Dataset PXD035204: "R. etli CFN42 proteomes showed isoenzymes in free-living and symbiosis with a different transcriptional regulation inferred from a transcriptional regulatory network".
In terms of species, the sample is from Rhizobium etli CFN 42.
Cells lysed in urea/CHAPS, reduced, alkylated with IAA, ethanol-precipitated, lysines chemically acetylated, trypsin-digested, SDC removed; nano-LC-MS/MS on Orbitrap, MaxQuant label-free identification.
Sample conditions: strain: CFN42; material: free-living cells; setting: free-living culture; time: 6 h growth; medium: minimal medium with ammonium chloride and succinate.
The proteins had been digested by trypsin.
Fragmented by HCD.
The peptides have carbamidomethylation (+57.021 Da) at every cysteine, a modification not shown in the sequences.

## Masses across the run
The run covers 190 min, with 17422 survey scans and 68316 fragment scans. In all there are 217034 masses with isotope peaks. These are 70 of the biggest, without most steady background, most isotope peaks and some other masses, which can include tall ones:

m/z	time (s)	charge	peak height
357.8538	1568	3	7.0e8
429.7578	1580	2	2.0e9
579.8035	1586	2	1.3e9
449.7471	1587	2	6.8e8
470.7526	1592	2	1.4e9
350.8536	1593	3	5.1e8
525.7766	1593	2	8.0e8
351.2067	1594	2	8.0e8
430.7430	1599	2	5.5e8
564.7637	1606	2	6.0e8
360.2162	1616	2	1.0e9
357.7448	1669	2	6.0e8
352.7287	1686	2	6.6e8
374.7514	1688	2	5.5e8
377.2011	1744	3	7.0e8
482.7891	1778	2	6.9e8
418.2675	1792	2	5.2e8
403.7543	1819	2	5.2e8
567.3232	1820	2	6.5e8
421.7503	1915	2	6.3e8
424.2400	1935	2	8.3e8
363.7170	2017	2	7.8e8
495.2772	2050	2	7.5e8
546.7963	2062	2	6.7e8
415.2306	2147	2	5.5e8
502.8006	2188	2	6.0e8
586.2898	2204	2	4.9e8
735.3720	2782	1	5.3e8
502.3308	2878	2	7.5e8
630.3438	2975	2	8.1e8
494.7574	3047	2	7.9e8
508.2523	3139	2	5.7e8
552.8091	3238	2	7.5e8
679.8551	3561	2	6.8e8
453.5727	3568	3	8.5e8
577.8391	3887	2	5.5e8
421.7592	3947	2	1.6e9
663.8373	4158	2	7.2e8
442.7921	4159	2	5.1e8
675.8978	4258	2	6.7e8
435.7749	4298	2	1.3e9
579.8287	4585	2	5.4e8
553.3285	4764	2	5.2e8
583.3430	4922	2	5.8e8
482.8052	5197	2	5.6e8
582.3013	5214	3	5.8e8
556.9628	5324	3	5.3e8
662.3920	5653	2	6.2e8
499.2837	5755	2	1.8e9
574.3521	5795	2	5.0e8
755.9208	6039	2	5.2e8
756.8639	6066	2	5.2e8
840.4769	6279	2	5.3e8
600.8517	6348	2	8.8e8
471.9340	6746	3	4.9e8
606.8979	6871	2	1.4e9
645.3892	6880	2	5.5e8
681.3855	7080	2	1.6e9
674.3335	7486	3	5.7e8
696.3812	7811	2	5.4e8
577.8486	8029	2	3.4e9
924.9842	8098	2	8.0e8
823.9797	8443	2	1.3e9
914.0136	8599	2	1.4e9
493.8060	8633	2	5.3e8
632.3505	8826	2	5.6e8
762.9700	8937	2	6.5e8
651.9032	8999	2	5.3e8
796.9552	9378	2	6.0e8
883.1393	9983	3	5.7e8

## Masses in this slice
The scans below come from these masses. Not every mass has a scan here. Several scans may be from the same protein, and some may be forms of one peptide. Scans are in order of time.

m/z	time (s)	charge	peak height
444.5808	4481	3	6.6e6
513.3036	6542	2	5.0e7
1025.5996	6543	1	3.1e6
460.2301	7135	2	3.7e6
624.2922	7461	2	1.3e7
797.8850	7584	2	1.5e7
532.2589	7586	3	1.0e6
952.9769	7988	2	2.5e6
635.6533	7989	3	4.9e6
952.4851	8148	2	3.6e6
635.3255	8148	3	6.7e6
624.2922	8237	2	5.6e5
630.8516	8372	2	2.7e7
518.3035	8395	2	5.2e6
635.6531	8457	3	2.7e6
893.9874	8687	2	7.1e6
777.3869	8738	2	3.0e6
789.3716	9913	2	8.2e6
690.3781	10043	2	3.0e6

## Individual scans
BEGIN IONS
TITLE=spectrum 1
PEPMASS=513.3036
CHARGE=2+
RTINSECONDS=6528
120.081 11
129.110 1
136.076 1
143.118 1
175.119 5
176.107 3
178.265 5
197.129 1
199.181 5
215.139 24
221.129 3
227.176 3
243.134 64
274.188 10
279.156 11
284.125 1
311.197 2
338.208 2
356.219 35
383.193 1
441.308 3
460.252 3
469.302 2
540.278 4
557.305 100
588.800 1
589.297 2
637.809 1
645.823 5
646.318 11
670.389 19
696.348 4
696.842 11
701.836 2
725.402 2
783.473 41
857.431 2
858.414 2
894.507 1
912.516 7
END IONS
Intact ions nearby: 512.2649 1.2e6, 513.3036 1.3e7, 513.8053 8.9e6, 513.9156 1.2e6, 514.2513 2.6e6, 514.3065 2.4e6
Identified fragments:
175.119  y1
274.188  y2
460.252  y4
557.305  y5
279.156  y5 2+
670.389  y6
783.473  y7
912.516  y8
243.134  b2
356.219  b3
469.302  b4
540.278  y5-NH3
894.507  y8-H2O
338.208  b3-H2O
215.139  a2
441.308  a4
199.181  int(LL-CO)
227.176  int(LL)
284.125  int(PGE)
383.193  int(PGEV)
Candidate: LELLPGEVR 0.99

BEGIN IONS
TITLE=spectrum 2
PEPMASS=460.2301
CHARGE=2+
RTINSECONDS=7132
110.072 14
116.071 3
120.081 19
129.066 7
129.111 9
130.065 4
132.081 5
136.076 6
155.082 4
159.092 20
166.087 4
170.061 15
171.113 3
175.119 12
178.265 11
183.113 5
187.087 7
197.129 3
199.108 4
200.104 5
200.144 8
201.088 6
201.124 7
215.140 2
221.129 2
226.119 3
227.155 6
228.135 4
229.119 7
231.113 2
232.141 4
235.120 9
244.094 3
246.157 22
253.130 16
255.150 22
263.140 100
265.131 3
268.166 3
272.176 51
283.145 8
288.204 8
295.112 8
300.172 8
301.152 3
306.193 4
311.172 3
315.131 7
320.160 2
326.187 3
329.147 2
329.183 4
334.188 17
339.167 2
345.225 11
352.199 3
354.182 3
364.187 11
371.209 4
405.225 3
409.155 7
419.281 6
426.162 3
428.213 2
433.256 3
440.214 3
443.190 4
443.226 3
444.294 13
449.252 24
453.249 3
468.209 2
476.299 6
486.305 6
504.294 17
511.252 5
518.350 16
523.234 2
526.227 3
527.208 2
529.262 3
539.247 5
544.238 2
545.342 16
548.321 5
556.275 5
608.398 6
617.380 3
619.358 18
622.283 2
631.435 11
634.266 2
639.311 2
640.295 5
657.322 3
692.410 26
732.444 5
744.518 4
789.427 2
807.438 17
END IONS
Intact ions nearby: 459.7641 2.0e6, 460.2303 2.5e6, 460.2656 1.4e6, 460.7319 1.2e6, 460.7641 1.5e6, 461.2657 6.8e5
Identified fragments:
166.087  y1
263.140  y2
364.187  y3
129.066  b2
200.104  b3
329.147  b4
443.190  b5
556.275  b6
657.322  b7
426.162  b5-NH3
539.247  b6-NH3
639.311  b7-H2O
640.295  b7-NH3
301.152  a4
311.172  int(NIT-H2O)
315.131  int(AEN)
329.183  int(NIT)
428.213  int(AENI)
120.081  imm(F)
Candidate: GAAENITPF 0.99

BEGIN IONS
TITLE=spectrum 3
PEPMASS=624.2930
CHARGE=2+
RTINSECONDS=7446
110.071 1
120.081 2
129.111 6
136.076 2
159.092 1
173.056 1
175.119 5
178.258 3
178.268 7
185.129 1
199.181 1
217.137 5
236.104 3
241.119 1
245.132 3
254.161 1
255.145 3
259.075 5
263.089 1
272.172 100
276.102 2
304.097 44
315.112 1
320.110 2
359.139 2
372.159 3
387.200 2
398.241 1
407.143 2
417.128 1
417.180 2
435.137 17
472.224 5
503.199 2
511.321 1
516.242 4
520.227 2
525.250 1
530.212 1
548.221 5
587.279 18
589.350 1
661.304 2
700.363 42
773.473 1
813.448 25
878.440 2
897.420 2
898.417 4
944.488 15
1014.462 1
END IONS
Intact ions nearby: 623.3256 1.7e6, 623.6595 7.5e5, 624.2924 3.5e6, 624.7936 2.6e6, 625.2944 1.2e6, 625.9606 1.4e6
Identified fragments:
175.119  y1
272.172  y2
387.200  y3
516.242  y4
587.279  y5
700.363  y6
813.448  y7
944.488  y8
173.056  b2
304.097  b3
435.137  b4
548.221  b5
661.304  b6
254.161  y2-H2O
255.145  y2-NH3
417.128  b4-H2O
530.212  b5-H2O
276.102  a3
407.143  a4
520.227  a5
185.129  int(LA)
217.137  int(MI-CO)
245.132  int(MI)
263.089  int(MM)
320.110  int(GMM)
Candidate: DGMMILAEDPR 0.99

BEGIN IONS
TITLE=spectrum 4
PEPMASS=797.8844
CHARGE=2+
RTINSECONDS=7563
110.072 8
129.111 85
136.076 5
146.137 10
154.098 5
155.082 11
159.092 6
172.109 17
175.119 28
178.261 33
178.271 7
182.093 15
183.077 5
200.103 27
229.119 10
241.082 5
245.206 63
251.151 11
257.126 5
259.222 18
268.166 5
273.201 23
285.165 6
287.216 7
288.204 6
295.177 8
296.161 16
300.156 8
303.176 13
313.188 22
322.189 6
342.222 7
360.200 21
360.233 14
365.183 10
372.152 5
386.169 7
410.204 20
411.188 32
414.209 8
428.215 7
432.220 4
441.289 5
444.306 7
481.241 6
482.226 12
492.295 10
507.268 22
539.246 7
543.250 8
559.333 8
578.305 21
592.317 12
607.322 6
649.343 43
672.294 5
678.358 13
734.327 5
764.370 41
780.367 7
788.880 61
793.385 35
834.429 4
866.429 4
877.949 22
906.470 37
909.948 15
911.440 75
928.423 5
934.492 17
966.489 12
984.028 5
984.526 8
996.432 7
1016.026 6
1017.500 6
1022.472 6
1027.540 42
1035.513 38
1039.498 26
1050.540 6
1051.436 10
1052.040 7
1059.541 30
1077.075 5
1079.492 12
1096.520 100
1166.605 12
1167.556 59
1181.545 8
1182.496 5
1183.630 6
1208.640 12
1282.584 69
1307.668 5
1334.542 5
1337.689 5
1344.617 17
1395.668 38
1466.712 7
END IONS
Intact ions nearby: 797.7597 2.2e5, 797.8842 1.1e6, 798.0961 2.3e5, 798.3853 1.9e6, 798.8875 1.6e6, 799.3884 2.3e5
Identified fragments:
175.119  y1
303.176  y3
360.200  y4
507.268  y5
578.305  y6
649.343  y7
764.370  y8
911.440  y9
1039.498  y10
1096.520  y11
1167.556  y12
1282.584  y13
1395.668  y14
1466.712  y15
200.103  b2
313.188  b3
428.215  b4
1022.472  y10-NH3
1079.492  y11-NH3
182.093  b2-H2O
183.077  b2-NH3
295.177  b3-H2O
296.161  b3-NH3
410.204  b4-H2O
411.188  b4-NH3
481.241  b5-H2O
482.226  b5-NH3
539.246  b6-NH3
928.423  b9-H2O
172.109  a2
788.880  precursor-H2O 2+
229.119  int(LD)
257.126  int(AGQ)
300.156  int(ALD)
372.152  int(DAGQ)
Candidate: QALDAGQFDAAFGGAR 0.99

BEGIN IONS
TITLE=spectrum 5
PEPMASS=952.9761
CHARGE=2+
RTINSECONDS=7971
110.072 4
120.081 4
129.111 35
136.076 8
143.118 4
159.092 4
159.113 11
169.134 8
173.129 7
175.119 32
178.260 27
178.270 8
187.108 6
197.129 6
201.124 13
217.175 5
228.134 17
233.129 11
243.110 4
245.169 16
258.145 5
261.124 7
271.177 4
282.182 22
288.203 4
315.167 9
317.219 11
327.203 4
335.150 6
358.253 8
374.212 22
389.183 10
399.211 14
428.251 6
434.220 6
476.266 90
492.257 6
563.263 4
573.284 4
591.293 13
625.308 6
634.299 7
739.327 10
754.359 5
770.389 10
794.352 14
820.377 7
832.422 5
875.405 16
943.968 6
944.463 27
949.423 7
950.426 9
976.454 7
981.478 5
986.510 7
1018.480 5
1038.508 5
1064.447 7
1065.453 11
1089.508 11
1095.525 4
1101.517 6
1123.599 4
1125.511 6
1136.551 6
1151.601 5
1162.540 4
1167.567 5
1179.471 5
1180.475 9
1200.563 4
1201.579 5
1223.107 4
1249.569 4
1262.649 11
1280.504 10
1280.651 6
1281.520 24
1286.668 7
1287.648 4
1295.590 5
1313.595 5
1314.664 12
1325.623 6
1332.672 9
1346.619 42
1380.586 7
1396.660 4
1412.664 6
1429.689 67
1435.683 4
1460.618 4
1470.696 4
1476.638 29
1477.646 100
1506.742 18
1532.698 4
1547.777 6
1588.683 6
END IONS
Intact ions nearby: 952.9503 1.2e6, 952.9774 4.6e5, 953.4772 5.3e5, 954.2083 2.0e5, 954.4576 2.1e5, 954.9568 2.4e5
Identified fragments:
175.119  y1
288.203  y2
476.266  y4
591.293  y5
754.359  y6
434.220  y7 2+
981.478  y8
1167.567  y9
1280.651  y10
1506.742  y12
243.110  b2
399.211  b3
625.308  b5
1038.508  b8
1151.601  b9
1314.664  b10
1429.689  b11
271.177  y2-NH3
1412.664  b11-NH3
1123.599  a9
1286.668  a10
943.968  precursor-H2O 2+
944.463  precursor-NH3 2+
136.076  imm(Y)
159.092  imm(W)
Candidate: NQRPELWNIYN(+0.98)GMIR 0.99

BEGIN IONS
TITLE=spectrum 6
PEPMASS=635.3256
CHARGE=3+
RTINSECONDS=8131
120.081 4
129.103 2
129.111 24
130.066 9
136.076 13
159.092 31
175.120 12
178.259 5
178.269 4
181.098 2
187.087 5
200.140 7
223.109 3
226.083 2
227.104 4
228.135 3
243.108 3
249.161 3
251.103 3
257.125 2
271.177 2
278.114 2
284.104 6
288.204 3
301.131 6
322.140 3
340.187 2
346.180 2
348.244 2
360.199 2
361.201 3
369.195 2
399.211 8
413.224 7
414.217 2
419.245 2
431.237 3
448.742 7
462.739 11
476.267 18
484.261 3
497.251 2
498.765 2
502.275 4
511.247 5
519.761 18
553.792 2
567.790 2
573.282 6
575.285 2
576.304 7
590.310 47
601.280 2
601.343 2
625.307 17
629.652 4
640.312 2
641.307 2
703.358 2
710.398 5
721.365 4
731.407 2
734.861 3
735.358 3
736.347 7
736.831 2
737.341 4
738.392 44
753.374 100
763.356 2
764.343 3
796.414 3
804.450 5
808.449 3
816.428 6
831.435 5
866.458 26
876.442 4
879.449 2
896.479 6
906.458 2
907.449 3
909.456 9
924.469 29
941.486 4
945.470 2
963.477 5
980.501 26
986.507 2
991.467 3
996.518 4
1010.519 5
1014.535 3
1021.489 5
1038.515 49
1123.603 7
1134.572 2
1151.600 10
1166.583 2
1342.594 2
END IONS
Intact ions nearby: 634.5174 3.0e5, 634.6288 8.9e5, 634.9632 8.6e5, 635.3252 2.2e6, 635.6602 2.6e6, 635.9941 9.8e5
Against scan 5, the neutral mass is about 0.98 Da lighter. Recurring here: that scan's b2, b3, b5, b8, b9, y1, y2 and y4. Moved by the same mass: scan 5's y5 to 590.310, y6 to 753.374, y8 to 980.501, y9 to 1166.583.
Identified fragments:
175.120  y1
288.204  y2
419.245  y3
476.267  y4
590.310  y5
753.374  y6
866.458  y7
980.501  y8
1166.583  y9
831.435  y13 2+
243.108  b2
399.211  b3
625.307  b5
738.392  b6
924.469  b7
462.739  b7 2+
1038.515  b8
519.761  b8 2+
1151.600  b9
576.304  b9 2+
271.177  y2-NH3
573.282  y5-NH3
736.347  y6-NH3
963.477  y8-NH3
575.285  y9-NH3 2+
226.083  b2-NH3
721.365  b6-NH3
906.458  b7-H2O
907.449  b7-NH3
1021.489  b8-NH3
511.247  b8-NH3 2+
1134.572  b9-NH3
567.790  b9-NH3 2+
734.861  b12-NH3 2+
710.398  a6
896.479  a7
1010.519  a8
1123.603  a9
629.652  precursor-NH3 3+
200.140  int(NI-CO)
227.104  int(PE)
228.135  int(NI)
278.114  int(YN)
301.131  int(WN)
340.187  int(PEL)
414.217  int(LWN)
640.312  int(PELWN)
136.076  imm(Y)
159.092  imm(W)
735.358  b12-NH3 2+ M+1
Candidate: NQRPELWNIYNGMIR 0.99

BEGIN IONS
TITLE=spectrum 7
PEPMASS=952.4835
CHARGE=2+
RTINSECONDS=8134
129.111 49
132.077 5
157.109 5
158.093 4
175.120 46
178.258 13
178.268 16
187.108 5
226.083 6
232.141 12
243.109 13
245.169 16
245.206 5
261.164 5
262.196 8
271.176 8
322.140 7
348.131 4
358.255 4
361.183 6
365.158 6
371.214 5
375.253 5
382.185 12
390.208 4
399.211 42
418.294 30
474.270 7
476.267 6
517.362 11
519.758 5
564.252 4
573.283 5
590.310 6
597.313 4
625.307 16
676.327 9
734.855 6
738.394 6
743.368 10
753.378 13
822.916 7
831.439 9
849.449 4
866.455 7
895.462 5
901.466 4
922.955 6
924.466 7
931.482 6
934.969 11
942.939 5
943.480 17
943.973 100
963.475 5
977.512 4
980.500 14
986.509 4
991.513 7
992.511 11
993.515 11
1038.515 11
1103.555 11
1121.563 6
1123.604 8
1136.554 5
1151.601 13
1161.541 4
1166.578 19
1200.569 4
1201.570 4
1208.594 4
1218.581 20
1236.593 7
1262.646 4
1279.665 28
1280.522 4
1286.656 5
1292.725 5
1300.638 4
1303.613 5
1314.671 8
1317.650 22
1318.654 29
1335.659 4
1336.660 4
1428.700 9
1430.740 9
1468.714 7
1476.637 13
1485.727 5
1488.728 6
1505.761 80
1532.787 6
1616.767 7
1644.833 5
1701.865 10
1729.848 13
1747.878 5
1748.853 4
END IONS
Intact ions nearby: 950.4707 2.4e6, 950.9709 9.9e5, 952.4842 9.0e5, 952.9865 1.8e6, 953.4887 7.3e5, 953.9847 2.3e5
Same neutral mass as scan 6, in a different charge state and at about the same time. The peaks in common include scan 6's y1, y4, y5, y6, y7, y8, y9 and y13 2+.
Identified fragments:
175.120  y1
476.267  y4
590.310  y5
753.378  y6
866.455  y7
980.500  y8
1166.578  y9
1279.665  y10
1505.761  y12
831.439  y13 2+
895.462  y14 2+
243.109  b2
399.211  b3
625.307  b5
738.394  b6
924.466  b7
1038.515  b8
519.758  b8 2+
1151.601  b9
1314.671  b10
1428.700  b11
1485.727  b12
743.368  b12 2+
1616.767  b13
1729.848  b14
157.109  y1-H2O
158.093  y1-NH3
271.176  y2-NH3
573.283  y5-NH3
963.475  y8-NH3
1262.646  y10-NH3
1488.728  y12-NH3
1644.833  y13-NH3
822.916  y13-NH3 2+
226.083  b2-NH3
382.185  b3-NH3
1468.714  b12-NH3
734.855  b12-NH3 2+
371.214  a3
597.313  a5
1123.604  a9
1701.865  a14
943.480  precursor-H2O 2+
943.973  precursor-NH3 2+
Candidate: NQRPELWNIYNGMIR 0.99

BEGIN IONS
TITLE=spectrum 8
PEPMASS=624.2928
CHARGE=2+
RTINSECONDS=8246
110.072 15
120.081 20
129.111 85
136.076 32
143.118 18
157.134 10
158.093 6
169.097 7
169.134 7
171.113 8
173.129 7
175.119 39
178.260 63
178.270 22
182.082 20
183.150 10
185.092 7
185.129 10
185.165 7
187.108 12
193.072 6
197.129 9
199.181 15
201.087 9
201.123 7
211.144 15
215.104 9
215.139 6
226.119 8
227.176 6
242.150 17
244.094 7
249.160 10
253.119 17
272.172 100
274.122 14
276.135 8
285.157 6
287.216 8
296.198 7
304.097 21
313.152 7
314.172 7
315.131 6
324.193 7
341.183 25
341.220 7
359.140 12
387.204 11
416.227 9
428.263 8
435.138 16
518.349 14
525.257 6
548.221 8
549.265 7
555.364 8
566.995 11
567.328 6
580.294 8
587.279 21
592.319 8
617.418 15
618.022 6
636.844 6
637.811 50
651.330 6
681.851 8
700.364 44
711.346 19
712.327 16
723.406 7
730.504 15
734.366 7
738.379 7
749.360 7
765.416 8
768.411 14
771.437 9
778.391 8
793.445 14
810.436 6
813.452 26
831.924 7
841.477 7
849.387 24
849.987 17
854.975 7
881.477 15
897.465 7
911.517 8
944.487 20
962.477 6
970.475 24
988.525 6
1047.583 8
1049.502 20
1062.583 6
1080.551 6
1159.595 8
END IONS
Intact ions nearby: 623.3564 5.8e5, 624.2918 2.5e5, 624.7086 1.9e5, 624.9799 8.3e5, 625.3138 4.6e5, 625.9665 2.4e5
Same precursor as scan 3, but 13 min later. Shared peaks include that scan's b5, y1, y2, y3, y5, y6, y7 and y8.
Identified fragments:
175.119  y1
272.172  y2
387.204  y3
587.279  y5
700.364  y6
813.452  y7
944.487  y8
304.097  b3
435.138  b4
548.221  b5
158.093  y1-NH3
314.172  int(LAE)
Candidate: DGMMILAEDPR 0.99

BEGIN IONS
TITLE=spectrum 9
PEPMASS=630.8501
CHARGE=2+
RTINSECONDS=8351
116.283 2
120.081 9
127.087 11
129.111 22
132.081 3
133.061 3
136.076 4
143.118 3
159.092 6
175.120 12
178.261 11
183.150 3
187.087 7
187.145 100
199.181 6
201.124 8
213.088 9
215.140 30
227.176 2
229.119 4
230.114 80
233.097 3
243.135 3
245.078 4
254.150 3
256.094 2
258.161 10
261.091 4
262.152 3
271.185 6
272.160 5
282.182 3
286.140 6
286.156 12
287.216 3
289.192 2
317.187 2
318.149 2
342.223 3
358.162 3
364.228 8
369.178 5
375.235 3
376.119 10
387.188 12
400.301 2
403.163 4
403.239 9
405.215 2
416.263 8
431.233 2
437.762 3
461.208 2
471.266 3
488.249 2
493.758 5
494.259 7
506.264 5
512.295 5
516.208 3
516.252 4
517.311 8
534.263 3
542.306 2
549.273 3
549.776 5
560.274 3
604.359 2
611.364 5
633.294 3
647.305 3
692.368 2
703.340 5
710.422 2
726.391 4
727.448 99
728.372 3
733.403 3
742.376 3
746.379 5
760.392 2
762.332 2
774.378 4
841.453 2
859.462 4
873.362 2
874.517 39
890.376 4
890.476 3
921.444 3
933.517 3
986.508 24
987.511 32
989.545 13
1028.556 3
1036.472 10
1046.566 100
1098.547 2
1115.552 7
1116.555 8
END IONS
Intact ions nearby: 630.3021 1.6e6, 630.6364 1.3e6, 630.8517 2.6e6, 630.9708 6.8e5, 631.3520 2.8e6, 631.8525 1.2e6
Identified fragments:
175.120  y1
416.263  y4
517.311  y5
727.448  y7
364.228  y7 2+
874.517  y8
437.762  y8 2+
989.545  y9
1046.566  y10
215.140  b2
272.160  b3
387.188  b4
534.263  b5
710.422  y7-NH3
1028.556  y10-H2O
254.150  b3-H2O
369.178  b4-H2O
516.252  b5-H2O
726.391  b7-H2O
187.145  a2
506.264  a5
230.114  int(TGA)
286.140  int(LGD)
120.081  imm(F)
Candidate: TLGDFPLTGAIR 0.99
Probably co-isolated: VWMEDIEPYDVHLSR, 3+, precursor 630.30. Ions: y2 262.152, b2 286.156, y3 375.235, y4 512.295, y5 611.364, y8 986.508, y9 1115.552

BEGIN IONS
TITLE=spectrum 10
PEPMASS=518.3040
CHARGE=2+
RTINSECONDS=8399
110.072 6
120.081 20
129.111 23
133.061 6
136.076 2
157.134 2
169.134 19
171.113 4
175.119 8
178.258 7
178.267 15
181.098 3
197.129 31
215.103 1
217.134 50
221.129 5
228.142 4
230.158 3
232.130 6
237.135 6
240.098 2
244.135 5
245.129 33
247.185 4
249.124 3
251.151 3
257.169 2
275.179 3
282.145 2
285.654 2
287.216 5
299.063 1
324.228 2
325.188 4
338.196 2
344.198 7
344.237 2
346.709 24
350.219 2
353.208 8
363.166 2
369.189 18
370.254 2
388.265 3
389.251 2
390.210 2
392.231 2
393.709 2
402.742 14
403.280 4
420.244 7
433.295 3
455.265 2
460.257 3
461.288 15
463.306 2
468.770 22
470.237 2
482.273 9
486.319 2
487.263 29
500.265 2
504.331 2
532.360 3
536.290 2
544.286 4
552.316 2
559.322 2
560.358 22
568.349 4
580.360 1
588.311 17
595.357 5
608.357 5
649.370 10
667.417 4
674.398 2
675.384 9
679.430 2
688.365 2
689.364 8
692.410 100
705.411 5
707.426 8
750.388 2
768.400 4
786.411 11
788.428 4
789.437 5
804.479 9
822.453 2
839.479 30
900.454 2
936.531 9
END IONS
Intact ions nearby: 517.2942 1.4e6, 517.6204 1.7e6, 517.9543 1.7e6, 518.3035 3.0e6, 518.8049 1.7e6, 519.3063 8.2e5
Identified fragments:
133.061  y1
232.130  y2
369.189  y3
482.273  y4
595.357  y5
692.410  y6
346.709  y6 2+
839.479  y7
420.244  y7 2+
936.531  y8
468.770  y8 2+
197.129  b2
344.198  b3
667.417  b6
804.479  b7
402.742  b7 2+
215.103  y2-NH3
675.384  y6-NH3
338.196  y6-NH3 2+
822.453  y7-NH3
460.257  y8-NH3 2+
169.134  a2
217.134  int(PF-CO)
237.135  int(HV)
245.129  int(PF)
251.151  int(LH)
324.228  int(PLL)
350.219  int(LHV)
455.265  int(PFPL)
461.288  int(PLLH)
463.306  int(LLHV)
560.358  int(PLLHV)
568.349  int(PFPLL)
705.411  int(PFPLLH)
110.072  imm(H)
120.081  imm(F)
Candidate: VPFPLLHVN 0.99

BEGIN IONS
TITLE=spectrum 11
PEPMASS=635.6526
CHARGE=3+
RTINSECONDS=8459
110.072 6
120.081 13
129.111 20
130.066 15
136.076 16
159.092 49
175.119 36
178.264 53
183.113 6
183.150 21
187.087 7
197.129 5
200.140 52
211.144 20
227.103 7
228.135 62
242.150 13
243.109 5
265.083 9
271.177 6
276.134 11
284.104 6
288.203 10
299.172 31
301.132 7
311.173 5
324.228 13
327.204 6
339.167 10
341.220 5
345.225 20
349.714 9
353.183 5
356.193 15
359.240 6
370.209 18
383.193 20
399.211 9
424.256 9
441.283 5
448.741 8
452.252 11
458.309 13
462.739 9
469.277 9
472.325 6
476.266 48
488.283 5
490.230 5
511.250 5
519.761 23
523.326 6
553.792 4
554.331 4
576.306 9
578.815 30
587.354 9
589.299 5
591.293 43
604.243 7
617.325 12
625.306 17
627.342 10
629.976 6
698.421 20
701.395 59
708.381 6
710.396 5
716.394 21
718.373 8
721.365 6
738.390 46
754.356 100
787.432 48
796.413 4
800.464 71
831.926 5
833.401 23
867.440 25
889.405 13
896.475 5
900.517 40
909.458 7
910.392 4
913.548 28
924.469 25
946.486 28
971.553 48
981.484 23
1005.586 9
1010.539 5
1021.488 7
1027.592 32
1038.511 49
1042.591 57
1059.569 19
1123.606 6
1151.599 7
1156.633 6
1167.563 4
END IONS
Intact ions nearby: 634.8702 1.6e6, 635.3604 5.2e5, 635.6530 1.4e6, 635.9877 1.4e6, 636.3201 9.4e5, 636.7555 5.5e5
Same neutral mass as scan 5, at another charge, but 8 min later. The peaks in common include that scan's b9, y1, y2, y4, y5, y6, y8 and y9.
Identified fragments:
175.119  y1
288.203  y2
476.266  y4
591.293  y5
754.356  y6
867.440  y7
981.484  y8
1167.563  y9
831.926  y13 2+
243.109  b2
399.211  b3
625.306  b5
738.390  b6
924.469  b7
462.739  b7 2+
1038.511  b8
519.761  b8 2+
1151.599  b9
576.306  b9 2+
271.177  y2-NH3
721.365  b6-NH3
1021.488  b8-NH3
511.250  b8-NH3 2+
710.396  a6
896.475  a7
1123.606  a9
629.976  precursor-NH3 3+
136.076  imm(Y)
159.092  imm(W)
Candidate: NQRPELWNIYN(+0.98)GMIR 0.99

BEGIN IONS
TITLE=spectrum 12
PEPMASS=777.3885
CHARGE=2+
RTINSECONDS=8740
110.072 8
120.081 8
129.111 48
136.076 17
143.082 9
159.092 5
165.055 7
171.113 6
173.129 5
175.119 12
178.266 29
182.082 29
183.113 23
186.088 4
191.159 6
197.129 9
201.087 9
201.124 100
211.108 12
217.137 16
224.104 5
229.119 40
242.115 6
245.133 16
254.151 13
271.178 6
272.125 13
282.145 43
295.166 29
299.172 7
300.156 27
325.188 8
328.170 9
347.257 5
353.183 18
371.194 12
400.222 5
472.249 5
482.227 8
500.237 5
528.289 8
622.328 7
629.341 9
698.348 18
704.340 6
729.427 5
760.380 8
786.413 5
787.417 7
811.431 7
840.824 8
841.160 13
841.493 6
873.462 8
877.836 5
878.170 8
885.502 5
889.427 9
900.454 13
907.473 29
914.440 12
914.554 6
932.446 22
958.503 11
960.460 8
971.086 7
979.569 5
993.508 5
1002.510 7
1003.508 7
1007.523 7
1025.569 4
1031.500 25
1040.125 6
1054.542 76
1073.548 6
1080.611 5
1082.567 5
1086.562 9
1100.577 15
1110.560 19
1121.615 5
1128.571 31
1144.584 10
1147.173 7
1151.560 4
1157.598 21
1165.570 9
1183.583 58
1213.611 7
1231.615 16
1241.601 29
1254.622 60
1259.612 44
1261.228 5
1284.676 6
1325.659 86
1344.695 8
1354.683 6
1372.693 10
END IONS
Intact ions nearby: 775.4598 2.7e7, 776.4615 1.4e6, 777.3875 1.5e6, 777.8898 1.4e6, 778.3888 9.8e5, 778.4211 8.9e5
Identified fragments:
182.082  y1
295.166  y2
622.328  y5
907.473  y7
1054.542  y8
1183.583  y9
1254.622  y10
1325.659  y11
229.119  b2
300.156  b3
371.194  b4
500.237  b5
932.446  b8
1128.571  b10
1259.612  b11
1372.693  b12
1165.570  y9-H2O
211.108  b2-H2O
282.145  b3-H2O
353.183  b4-H2O
482.227  b5-H2O
914.440  b8-H2O
1110.560  b10-H2O
1241.601  b11-H2O
1354.683  b12-H2O
201.124  a2
1100.577  a10
1231.615  a11
1344.695  a12
143.082  int(AA)
171.113  int(VA)
197.129  int(PV)
201.087  int(AE)
217.137  int(ML-CO)
245.133  int(ML)
272.125  int(AAE)
328.170  int(PVM)
120.081  imm(F)
136.076  imm(Y)
Candidate: EVAAEFERPVMLY 0.99

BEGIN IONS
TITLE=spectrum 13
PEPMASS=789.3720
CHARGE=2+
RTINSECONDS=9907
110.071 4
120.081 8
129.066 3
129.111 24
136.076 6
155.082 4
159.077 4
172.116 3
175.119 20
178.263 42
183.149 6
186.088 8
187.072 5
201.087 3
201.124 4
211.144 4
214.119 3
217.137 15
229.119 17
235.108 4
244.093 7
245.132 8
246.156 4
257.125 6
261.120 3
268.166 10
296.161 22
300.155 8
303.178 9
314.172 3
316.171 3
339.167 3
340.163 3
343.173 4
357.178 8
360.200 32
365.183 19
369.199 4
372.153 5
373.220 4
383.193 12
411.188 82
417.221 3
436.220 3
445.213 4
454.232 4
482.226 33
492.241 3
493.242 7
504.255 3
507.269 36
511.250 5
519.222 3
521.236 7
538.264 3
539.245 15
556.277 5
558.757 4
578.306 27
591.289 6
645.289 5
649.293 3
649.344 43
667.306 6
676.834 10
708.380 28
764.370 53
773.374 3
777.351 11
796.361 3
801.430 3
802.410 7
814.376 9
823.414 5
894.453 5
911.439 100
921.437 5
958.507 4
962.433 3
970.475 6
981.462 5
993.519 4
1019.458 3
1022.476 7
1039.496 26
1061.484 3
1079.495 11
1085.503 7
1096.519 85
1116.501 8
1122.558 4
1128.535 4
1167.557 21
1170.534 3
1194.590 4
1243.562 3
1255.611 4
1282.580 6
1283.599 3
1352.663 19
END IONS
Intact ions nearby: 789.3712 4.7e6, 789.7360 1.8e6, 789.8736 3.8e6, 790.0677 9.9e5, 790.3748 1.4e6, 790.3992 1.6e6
Relative to scan 4, this peptide measures about 17.02 Da lighter. Recurring here: that scan's y6, y7, y8, y9, y10, y11, y12 and y13. Moved by the same mass: scan 4's b3 to 296.161, b4 to 411.188.
Identified fragments:
175.119  y1
246.156  y2
303.178  y3
360.200  y4
507.269  y5
578.306  y6
649.344  y7
764.370  y8
911.439  y9
1039.496  y10
1096.519  y11
1167.557  y12
1282.580  y13
296.161  b3
411.188  b4
482.226  b5
539.245  b6
667.306  b7
814.376  b8
343.173  y4-NH3
1022.476  y10-NH3
511.250  y10-H2O 2+
1079.495  y11-NH3
521.236  b6-H2O
649.293  b7-H2O
796.361  b8-H2O
155.082  a2
268.166  a3
383.193  a4
454.232  a5
129.066  int(AG)
159.077  int(DA-CO)
186.088  int(GQ)
187.072  int(DA)
201.124  int(LD-CO)
229.119  int(LD)
244.093  int(DAG)
257.125  int(AGQ)
300.155  int(ALD)
357.178  int(LDAG)
372.153  int(DAGQ)
120.081  imm(F)
Candidate: (-17.03)-QALDAGQFDAAFGGAR 0.99
Probably co-isolated: MLAEINVAATPGLDFDPLEGHR, 3+, precursor 789.40. Ions: b2 245.132, b3 316.171, y3 369.199, b4 445.213, y6 708.380, y8 970.475, y9 1085.503, y11 1255.611, y12 1352.663

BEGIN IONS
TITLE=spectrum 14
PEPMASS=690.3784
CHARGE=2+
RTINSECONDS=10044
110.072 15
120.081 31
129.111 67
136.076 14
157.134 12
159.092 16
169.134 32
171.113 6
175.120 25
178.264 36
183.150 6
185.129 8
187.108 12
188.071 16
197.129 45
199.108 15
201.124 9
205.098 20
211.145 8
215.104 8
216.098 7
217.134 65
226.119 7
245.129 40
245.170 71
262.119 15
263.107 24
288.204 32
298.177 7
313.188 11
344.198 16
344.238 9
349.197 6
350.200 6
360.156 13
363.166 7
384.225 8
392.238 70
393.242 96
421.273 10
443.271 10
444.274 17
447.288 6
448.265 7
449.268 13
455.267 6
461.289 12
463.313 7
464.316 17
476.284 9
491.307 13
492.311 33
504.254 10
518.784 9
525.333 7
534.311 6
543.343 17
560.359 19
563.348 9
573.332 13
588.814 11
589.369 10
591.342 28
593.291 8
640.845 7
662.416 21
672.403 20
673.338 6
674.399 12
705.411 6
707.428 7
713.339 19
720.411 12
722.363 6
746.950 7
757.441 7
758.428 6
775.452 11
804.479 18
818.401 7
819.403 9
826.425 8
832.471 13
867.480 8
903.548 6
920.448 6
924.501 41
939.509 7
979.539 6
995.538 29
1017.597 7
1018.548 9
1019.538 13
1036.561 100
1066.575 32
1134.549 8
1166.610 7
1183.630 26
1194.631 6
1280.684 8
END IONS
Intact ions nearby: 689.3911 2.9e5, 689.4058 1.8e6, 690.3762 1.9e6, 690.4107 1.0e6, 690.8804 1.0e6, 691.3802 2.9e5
Compared with scan 10, this peptide measures about 344.15 Da heavier. Shared peaks include scan 10's b2, b3 and b7. Moved by the same mass, divided by the ion's charge: that scan's y3 to 713.339 (y6 here), y4 to 826.425 (y7 here), y5 to 939.509 (y8 here), y6 to 1036.561 (y9 here), y6 2+ to 518.784 (y9 2+ here).
Identified fragments:
205.098  y1
262.119  y2
363.166  y3
713.339  y6
826.425  y7
939.509  y8
1036.561  y9
518.784  y9 2+
1183.630  y10
1280.684  y11
640.845  y11 2+
197.129  b2
344.198  b3
804.479  b7
903.548  b8
1017.597  b9
1018.548  y9-H2O
1019.538  y9-NH3
1166.610  y10-NH3
443.271  b8-H2O 2+
169.134  a2
455.267  int(PFPL)
461.289  int(PLLH)
560.359  int(PLLHV)
674.399  int(PLLHVN)
705.411  int(PFPLLH)
110.072  imm(H)
120.081  imm(F)
159.092  imm(W)
Candidate: VPFPLLHVNTGW 0.99

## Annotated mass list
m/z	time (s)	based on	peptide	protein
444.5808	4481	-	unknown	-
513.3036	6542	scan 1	LELLPGEVR	cysD
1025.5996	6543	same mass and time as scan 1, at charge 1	LELLPGEVR	cysD
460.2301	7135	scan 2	GAAENITPF	cysD
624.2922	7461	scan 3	DGMMILAEDPR	cysD
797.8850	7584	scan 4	QALDAGQFDAAFGGAR	cysD
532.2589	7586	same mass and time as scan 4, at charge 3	QALDAGQFDAAFGGAR	cysD
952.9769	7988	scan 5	NQRPELWNIYN(+0.98)GMIR	cysD
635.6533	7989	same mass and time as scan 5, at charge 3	NQRPELWNIYN(+0.98)GMIR	cysD
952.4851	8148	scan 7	NQRPELWNIYNGMIR	cysD
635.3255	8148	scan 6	NQRPELWNIYNGMIR	cysD
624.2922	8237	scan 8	DGMMILAEDPR	cysD
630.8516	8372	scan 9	TLGDFPLTGAIR	cysD
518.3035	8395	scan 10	VPFPLLHVN	cysD
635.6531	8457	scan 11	NQRPELWNIYN(+0.98)GMIR	cysD
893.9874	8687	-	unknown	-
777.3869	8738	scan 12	EVAAEFERPVMLY	cysD
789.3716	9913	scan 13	(-17.03)-QALDAGQFDAAFGGAR	cysD
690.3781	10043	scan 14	VPFPLLHVNTGW	cysD

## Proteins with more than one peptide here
- Scans 1, 2, 3, 4, 5, 6, 7, 8, 9, 10, 11, 12, 13 and 14: 9 peptides of Sulfate adenylyltransferase subunit 2 (cysD, Q2KB48). These scans cover residues 37-49, 71-82, 110-118, 136-151, 177-191, 235-254 and 263-274 of its 317 residues.